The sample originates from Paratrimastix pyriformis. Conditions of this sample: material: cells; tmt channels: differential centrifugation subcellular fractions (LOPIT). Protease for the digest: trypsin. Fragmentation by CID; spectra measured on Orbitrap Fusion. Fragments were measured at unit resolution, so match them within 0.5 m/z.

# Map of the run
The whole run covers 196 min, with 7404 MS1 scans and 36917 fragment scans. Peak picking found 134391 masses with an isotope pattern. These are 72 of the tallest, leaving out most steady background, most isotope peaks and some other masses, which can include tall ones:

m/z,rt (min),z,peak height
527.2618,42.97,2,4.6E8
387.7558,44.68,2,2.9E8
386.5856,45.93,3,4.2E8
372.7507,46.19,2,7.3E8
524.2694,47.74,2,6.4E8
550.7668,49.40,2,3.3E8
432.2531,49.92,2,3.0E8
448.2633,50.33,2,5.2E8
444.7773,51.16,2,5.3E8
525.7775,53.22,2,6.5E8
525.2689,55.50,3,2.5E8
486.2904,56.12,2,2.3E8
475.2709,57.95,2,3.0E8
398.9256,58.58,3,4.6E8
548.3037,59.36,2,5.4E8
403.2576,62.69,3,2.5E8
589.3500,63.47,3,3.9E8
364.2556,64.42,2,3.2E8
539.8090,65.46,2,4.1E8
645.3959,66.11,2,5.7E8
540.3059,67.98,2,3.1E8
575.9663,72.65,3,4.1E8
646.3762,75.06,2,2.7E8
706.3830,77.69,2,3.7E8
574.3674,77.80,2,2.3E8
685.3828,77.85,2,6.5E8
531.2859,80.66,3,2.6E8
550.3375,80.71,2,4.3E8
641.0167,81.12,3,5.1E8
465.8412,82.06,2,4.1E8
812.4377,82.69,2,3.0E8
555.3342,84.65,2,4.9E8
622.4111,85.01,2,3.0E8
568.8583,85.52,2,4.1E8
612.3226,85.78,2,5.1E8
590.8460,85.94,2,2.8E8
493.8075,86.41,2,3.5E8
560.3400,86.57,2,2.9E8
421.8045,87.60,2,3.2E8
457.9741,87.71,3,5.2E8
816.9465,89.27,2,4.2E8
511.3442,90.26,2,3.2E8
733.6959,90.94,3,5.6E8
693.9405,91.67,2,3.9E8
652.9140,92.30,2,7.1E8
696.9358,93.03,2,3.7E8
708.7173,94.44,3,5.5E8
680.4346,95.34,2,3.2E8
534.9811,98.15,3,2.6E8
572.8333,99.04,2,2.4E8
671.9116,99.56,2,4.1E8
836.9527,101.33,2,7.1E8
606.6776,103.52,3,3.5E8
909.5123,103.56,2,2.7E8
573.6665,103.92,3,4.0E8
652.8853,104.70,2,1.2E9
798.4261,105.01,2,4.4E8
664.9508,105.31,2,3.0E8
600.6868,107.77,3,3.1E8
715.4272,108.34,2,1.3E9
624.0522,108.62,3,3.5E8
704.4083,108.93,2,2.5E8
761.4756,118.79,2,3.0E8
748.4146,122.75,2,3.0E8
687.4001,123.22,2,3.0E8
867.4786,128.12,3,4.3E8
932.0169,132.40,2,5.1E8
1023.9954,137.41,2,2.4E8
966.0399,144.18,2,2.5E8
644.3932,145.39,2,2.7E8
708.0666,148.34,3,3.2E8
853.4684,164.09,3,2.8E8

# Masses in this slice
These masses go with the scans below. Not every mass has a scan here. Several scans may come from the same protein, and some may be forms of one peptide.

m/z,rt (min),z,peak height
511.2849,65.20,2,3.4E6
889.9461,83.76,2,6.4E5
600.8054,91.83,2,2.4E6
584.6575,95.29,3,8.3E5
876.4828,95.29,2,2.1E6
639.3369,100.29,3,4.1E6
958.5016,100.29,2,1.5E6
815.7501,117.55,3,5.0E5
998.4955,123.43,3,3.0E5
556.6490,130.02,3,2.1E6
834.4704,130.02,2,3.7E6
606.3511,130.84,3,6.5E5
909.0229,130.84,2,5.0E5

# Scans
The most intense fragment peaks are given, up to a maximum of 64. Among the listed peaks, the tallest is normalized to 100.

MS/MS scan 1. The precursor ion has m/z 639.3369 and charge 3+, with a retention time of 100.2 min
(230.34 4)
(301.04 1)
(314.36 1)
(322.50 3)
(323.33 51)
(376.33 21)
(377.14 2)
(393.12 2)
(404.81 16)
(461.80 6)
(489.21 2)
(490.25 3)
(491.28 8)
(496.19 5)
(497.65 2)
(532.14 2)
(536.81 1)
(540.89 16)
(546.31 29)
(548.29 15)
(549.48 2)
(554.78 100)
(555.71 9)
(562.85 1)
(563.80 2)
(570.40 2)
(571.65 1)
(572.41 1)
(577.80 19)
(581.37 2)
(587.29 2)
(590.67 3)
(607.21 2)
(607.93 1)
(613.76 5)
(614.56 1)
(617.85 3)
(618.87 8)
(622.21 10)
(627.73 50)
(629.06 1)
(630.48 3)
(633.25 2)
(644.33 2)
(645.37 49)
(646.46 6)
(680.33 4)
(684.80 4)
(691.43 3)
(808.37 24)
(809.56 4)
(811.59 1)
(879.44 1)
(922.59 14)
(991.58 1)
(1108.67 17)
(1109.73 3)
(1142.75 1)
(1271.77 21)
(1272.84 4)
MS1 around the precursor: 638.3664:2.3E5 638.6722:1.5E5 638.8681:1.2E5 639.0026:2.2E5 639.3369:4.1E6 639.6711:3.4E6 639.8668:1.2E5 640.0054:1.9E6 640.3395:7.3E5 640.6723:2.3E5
Sequence: [TMT6plex]-YSTVQNWYPGDK[TMT6plex]
Confidence in the match: confident
Fragment annotation:
- y(4)²⁺, 323.33
- y(1), 376.33
- y(1) 13C, 377.14
- y(5)²⁺ or b(5)²⁺, 404.81
- b(6)²⁺, 461.80
- y(2), 491.28
- y(3), 548.29
- y(3) 13C, 549.48
- y(7)²⁺ or b(7)²⁺, 554.78
- y(8)²⁺, 618.87
- b(8)-H2O²⁺, 627.73
- y(4), 645.37
- y(4) 13C, 646.46
- b(4), 680.33
- b(9)²⁺, 684.80
- y(5) or b(5), 808.37
- b(6), 922.59
- y(7) or b(7), 1108.67
- b(8), 1271.77
- b(8) 13C, 1272.84

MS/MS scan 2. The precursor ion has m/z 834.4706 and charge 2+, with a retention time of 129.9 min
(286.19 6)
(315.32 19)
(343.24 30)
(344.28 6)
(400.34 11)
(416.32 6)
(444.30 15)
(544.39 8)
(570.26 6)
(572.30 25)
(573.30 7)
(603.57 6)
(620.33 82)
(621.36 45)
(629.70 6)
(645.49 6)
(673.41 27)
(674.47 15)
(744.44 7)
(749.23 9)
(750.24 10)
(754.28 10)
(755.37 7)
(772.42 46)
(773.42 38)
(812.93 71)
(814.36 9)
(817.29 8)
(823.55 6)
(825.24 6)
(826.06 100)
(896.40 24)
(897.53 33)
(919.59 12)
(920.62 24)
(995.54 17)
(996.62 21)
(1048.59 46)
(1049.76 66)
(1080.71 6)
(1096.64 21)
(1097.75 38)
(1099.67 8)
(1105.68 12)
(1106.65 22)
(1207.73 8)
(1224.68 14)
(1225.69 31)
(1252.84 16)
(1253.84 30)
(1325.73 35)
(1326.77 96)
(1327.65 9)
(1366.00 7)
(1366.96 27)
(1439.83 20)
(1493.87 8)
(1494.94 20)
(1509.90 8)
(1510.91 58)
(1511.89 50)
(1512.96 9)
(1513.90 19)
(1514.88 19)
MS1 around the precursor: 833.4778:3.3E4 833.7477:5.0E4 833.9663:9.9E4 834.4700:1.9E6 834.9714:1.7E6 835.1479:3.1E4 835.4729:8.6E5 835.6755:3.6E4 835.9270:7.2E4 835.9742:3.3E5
Sequence: [TMT6plex]-LTQTVFEGFIQR
Confidence in the match: confident
Fragment annotation:
- y(2)-NH3, 286.19
- a(1), 315.32
- b(1), 343.24
- b(2), 444.30
- a(3), 544.39
- b(3), 572.30
- b(3) 13C, 573.30
- y(5), 620.33
- a(4), 645.49
- b(4), 673.41
- b(4) 13C, 674.47
- a(5), 744.44
- b(5), 772.42
- y(7), 896.40
- b(6), 919.59
- y(8), 995.54
- b(7), 1048.59
- y(9), 1096.64
- b(8), 1105.68
- y(10)-NH3, 1207.73
- y(10), 1224.68
- y(11), 1325.73
- b(11), 1493.87

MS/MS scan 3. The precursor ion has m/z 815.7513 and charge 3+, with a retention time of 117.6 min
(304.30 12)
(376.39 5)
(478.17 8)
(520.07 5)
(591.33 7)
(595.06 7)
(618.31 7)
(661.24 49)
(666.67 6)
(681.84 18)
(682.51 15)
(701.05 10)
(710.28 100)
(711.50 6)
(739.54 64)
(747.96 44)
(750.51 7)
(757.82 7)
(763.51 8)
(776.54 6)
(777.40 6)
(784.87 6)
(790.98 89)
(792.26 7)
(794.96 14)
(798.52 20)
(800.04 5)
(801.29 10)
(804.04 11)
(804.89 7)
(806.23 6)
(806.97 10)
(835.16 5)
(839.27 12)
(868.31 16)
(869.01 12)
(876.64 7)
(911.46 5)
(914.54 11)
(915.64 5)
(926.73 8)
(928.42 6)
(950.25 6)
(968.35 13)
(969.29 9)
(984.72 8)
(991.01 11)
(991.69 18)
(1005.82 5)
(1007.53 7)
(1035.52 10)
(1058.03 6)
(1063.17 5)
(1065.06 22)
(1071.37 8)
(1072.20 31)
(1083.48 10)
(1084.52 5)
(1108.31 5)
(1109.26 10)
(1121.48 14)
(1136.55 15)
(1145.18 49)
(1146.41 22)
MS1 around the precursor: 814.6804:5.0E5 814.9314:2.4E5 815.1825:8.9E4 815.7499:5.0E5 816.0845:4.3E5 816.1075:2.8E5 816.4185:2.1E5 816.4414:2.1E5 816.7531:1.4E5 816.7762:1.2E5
Sequence: [TMT6plex]-FTIWLK[TMT6plex]DDEEYNEER
Confidence in the match: probable
Fragment annotation:
- y(2), 304.30
- b(2), 478.17
- b(3), 591.33
- b(7)²⁺, 681.84
- y(5), 710.28
- b(8)²⁺, 739.54
- b(4), 777.40
- b(9)-H2O²⁺, 794.96
- b(9)²⁺, 804.04
- y(11)²⁺, 835.16
- y(6), 839.27
- b(10)²⁺, 868.31
- y(7), 968.35
- y(7) 13C, 969.29
- y(13)²⁺, 984.72
- y(8), 1083.48
- y(8) 13C, 1084.52
- b(14)²⁺, 1136.55

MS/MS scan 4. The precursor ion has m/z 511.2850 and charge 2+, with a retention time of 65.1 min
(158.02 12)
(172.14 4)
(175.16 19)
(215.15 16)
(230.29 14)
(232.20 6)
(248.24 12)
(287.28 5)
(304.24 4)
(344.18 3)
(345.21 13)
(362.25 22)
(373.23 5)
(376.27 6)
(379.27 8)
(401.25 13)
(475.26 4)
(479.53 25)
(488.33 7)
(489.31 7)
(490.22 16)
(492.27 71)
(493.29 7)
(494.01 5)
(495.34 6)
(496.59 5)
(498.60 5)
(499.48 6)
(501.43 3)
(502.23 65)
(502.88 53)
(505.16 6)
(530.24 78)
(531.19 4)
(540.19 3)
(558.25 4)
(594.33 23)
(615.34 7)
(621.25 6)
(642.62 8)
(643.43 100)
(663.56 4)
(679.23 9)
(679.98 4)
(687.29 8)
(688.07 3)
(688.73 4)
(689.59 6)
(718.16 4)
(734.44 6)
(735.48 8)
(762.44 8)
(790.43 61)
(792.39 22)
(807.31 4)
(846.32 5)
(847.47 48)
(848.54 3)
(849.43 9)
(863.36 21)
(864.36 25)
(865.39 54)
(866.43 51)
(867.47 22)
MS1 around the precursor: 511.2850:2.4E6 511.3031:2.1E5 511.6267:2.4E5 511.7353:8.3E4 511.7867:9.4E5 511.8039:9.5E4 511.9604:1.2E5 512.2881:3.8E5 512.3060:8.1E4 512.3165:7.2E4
Sequence: [TMT6plex]-GNELFGR
Confidence in the match: confident
Fragment annotation:
- y(1)-NH3, 158.02
- y(1), 175.16
- y(2)-NH3, 215.15
- y(2), 232.20
- b(1), 287.28
- y(3)-NH3, 362.25
- a(2), 373.23
- y(3), 379.27
- b(2), 401.25
- y(4)-NH3, 475.26
- y(4), 492.27
- y(4) 13C, 493.29
- b(3), 530.24
- b(3) 13C, 531.19
- a(4), 615.34
- b(4), 643.43
- y(6), 735.48
- a(5), 762.44
- b(5), 790.43
- b(6), 847.47
- b(6) 13C, 848.54

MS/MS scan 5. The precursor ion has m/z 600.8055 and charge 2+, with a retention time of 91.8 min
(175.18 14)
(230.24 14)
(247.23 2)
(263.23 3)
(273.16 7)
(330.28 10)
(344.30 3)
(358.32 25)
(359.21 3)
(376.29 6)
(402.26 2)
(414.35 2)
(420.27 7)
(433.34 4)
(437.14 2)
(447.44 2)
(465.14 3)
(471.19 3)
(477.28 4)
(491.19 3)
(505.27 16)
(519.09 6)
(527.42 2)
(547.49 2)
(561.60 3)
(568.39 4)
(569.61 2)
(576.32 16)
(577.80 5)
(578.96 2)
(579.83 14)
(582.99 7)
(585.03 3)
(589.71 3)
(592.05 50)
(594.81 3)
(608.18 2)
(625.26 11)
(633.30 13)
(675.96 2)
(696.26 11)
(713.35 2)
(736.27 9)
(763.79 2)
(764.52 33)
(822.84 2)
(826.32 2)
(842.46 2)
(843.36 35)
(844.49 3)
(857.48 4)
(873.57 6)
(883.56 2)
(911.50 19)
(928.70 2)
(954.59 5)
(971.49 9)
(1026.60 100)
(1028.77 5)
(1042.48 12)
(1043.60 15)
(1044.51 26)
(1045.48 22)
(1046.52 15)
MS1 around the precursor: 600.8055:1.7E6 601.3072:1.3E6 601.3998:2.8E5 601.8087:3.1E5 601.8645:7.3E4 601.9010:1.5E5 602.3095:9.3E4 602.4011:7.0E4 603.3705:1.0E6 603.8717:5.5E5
Sequence: [TMT6plex]-QFAGMFDR
Confidence in the match: confident
Fragment annotation:
- y(1), 175.18
- y(2)-NH3, 273.16
- a(1), 330.28
- b(1), 358.32
- b(1) 13C, 359.21
- y(3)-NH3, 420.27
- y(3), 437.14
- a(2), 477.28
- b(2), 505.27
- y(4), 568.39
- b(3), 576.32
- prec-H2O²⁺, 592.05
- y(5), 625.26
- b(4), 633.30
- y(6), 696.26
- b(5), 764.52
- y(7)-NH3, 826.32
- y(7), 843.36
- y(7) 13C, 844.49
- b(6), 911.50
- b(7), 1026.60

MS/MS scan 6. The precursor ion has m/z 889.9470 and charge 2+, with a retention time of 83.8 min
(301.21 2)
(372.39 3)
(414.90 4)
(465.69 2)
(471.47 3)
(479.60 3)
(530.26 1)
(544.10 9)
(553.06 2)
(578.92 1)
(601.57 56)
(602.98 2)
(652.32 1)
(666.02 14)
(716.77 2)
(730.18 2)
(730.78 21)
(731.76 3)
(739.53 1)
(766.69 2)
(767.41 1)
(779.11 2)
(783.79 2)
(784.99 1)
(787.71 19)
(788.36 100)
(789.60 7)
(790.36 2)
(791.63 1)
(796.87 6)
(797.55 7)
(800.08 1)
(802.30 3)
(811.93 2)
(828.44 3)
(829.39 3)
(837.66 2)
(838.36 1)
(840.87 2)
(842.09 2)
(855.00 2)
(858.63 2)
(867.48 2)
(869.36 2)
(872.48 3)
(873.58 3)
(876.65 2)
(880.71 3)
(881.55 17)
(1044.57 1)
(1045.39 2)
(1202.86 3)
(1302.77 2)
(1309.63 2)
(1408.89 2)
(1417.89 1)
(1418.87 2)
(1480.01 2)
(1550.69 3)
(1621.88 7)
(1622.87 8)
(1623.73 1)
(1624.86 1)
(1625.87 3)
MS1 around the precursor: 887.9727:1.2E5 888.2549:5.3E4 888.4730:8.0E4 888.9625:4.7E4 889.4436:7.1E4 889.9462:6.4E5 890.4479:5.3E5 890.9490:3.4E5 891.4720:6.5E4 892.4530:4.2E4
Sequence: [TMT6plex]-AAVK[TMT6plex]EEDEEDW
Confidence in the match: probable
Fragment annotation:
- b(1), 301.21
- b(2), 372.39
- b(3), 471.47
- b(6)²⁺, 544.10
- b(7)²⁺, 601.57
- b(8)²⁺, 666.02
- y(10)-H2O²⁺ or b(9)²⁺, 730.78
- b(10)²⁺, 788.36
- b(4), 828.44

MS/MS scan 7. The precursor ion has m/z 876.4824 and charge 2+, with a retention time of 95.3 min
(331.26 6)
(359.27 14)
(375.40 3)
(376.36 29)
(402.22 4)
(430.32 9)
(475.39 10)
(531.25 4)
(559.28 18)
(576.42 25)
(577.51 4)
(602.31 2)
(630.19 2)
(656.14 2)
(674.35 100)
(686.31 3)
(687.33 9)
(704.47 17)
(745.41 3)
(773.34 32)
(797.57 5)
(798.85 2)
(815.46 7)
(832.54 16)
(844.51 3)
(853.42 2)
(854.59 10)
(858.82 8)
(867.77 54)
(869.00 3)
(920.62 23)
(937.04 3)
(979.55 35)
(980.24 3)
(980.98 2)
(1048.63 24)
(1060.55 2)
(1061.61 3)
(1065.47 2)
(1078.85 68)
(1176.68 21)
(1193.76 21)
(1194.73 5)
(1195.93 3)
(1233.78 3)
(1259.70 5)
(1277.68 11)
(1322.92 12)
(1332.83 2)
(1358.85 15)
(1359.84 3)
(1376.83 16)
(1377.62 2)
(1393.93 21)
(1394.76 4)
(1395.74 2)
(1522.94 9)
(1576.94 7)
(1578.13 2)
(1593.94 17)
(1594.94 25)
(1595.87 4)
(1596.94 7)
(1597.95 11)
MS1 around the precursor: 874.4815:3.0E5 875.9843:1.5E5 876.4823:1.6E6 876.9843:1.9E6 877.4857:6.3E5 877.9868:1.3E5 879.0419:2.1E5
Sequence: [TMT6plex]-EAEDVFQQTVK[TMT6plex]
Confidence in the match: confident
Fragment annotation:
- a(1), 331.26
- b(1), 359.27
- y(1), 376.36
- a(2), 402.22
- b(2), 430.32
- y(2), 475.39
- b(3), 559.28
- y(3), 576.42
- y(3) 13C, 577.51
- b(4), 674.35
- y(4), 704.47
- a(5), 745.41
- b(5), 773.34
- y(5)-NH3, 815.46
- y(5), 832.54
- prec-H2O²⁺, 867.77
- b(6), 920.62
- y(6), 979.55
- b(7), 1048.63
- y(7)-NH3, 1061.61
- y(7), 1078.85
- b(8), 1176.68
- y(8), 1193.76
- y(8) 13C, 1194.73
- b(9)-H2O, 1259.70
- b(9), 1277.68
- y(9), 1322.92
- b(10)-H2O, 1358.85
- b(10) or y(10)-NH3, 1376.83
- y(10), 1393.93
- y(10) 13C, 1394.76

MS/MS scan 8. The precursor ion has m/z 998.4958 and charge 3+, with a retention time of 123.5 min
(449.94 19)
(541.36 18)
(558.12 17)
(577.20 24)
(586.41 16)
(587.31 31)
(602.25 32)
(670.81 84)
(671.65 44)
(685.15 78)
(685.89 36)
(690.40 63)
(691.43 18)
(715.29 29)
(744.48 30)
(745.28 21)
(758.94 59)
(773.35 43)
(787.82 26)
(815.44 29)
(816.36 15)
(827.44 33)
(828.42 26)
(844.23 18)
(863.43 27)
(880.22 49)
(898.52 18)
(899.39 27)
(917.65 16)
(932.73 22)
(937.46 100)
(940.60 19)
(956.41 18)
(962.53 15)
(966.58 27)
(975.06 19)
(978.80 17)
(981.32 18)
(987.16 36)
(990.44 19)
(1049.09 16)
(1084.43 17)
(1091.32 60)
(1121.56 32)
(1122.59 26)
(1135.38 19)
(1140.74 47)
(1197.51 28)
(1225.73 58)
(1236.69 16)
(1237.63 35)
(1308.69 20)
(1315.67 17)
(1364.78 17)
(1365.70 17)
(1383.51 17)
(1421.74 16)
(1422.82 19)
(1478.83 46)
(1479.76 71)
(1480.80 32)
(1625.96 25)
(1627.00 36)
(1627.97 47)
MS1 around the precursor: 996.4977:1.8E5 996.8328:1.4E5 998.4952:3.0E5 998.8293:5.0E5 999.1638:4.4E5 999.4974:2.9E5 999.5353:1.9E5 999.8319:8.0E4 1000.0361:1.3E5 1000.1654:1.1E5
Sequence: [TMT6plex]-ALYIHAGC[Carbamidomethyl]GPVFGGGADFC[Carbamidomethyl]VLNQANR
Confidence in the match: confident
Fragment annotation:
- b(6)²⁺, 449.94
- b(3), 577.20
- y(5), 602.25
- b(11)²⁺, 685.15
- b(4), 690.40
- b(4) 13C, 691.43
- y(6), 715.29
- b(14)²⁺, 815.44
- b(5), 827.44
- b(15)²⁺, 844.23
- b(6), 898.52
- b(17)²⁺ or b(7)-H2O, 937.46
- y(8)-H2O, 956.41
- y(21)²⁺, 1084.43
- y(9), 1121.56
- y(9) 13C, 1122.59
- b(23)-H2O²⁺, 1308.69
- y(13), 1421.74

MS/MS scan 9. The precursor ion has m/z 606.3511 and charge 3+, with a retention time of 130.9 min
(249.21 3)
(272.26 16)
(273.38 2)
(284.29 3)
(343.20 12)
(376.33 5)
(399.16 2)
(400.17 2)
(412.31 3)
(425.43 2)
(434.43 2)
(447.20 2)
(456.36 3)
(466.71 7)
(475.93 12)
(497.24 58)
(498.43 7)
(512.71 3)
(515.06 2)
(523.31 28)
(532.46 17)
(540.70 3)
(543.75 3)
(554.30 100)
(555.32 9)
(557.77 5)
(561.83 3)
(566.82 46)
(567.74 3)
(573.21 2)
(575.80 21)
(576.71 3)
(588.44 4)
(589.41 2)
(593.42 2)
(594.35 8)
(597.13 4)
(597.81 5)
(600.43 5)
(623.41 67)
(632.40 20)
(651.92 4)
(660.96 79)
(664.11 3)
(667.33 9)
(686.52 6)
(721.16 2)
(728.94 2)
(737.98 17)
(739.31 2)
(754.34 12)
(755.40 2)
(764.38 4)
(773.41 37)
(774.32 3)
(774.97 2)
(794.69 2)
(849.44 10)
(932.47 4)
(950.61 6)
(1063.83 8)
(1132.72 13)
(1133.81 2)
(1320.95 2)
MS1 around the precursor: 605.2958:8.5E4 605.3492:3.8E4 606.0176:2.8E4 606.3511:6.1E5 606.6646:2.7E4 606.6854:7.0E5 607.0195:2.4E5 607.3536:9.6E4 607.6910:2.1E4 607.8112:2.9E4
Sequence: [TMT6plex]-TLELYTLSLGPGAPR
Confidence in the match: confident
Fragment annotation:
- y(5)²⁺, 249.21
- y(2), 272.26
- y(3), 343.20
- y(4), 400.17
- y(9)²⁺, 434.43
- y(10)-H2O²⁺ or b(6)²⁺, 475.93
- y(5), 497.24
- y(5) 13C, 498.43
- b(7)-H2O²⁺, 523.31
- b(7)²⁺, 532.46
- y(6), 554.30
- b(8)²⁺, 575.80
- prec-H2O³⁺, 600.43
- b(9)²⁺, 632.40
- b(10)-H2O²⁺, 651.92
- b(10)²⁺, 660.96
- y(7), 667.33
- b(4), 686.52
- b(12)-H2O²⁺, 728.94
- b(12)²⁺, 737.98
- y(8), 754.34
- y(8) 13C, 755.40
- b(13)-H2O²⁺, 764.38
- b(13)²⁺, 773.41
- b(5), 849.44
- b(6)-H2O, 932.47
- b(6), 950.61
- b(7), 1063.83
- b(8)-H2O, 1132.72
- b(8)-H2O 13C, 1133.81

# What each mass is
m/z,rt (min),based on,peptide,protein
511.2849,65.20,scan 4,[TMT6plex]-GNELFGR,TPR-like protein (A0ABQ8USR8)
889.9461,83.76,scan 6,[TMT6plex]-AAVK[TMT6plex]EEDEEDW,WH2 domain-containing protein (A0ABQ8UQZ8)
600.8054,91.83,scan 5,[TMT6plex]-QFAGMFDR,TPR-like protein (A0ABQ8USR8)
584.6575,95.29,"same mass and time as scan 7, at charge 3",[TMT6plex]-EAEDVFQQTVK[TMT6plex],WH2 domain-containing protein (A0ABQ8UQZ8)
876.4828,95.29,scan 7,[TMT6plex]-EAEDVFQQTVK[TMT6plex],WH2 domain-containing protein (A0ABQ8UQZ8)
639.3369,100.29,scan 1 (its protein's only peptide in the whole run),[TMT6plex]-YSTVQNWYPGDK[TMT6plex],Iron-sulfur cluster assembly scaffold protein SufB (A0ABQ8UT31) (rests on one peptide)
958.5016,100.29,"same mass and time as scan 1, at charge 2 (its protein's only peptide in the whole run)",[TMT6plex]-YSTVQNWYPGDK[TMT6plex],Iron-sulfur cluster assembly scaffold protein SufB (A0ABQ8UT31) (rests on one peptide)
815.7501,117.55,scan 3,[TMT6plex]-FTIWLK[TMT6plex]DDEEYNEER,Uncharacterized protein (A0ABQ8UD73)
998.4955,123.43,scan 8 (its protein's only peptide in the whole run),[TMT6plex]-ALYIHAGC[Carbamidomethyl]GPVFGGGADFC[Carbamidomethyl]VLNQANR,Uncharacterized protein (A0ABQ8U645) (rests on one peptide)
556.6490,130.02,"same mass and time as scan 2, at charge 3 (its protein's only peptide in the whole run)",[TMT6plex]-LTQTVFEGFIQR,Uncharacterized protein (A0ABQ8USJ5) (rests on one peptide)
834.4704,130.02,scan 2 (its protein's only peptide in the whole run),[TMT6plex]-LTQTVFEGFIQR,Uncharacterized protein (A0ABQ8USJ5) (rests on one peptide)
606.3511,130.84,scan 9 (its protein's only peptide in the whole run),[TMT6plex]-TLELYTLSLGPGAPR,Uncharacterized protein (A0ABQ8USQ7) (rests on one peptide)
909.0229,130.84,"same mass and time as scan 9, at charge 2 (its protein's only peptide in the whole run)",[TMT6plex]-TLELYTLSLGPGAPR,Uncharacterized protein (A0ABQ8USQ7) (rests on one peptide)

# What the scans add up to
- Scans 4 and 5: 2 peptides of TPR-like protein (PAPYR_1346, A0ABQ8USR8). These scans cover residues 50-56 and 286-293 of its 458 residues.
- Scans 6 and 7: 2 peptides of WH2 domain-containing protein (PAPYR_2160, A0ABQ8UQZ8). These scans cover residues 67-77 and 308-318 of its 318 residues.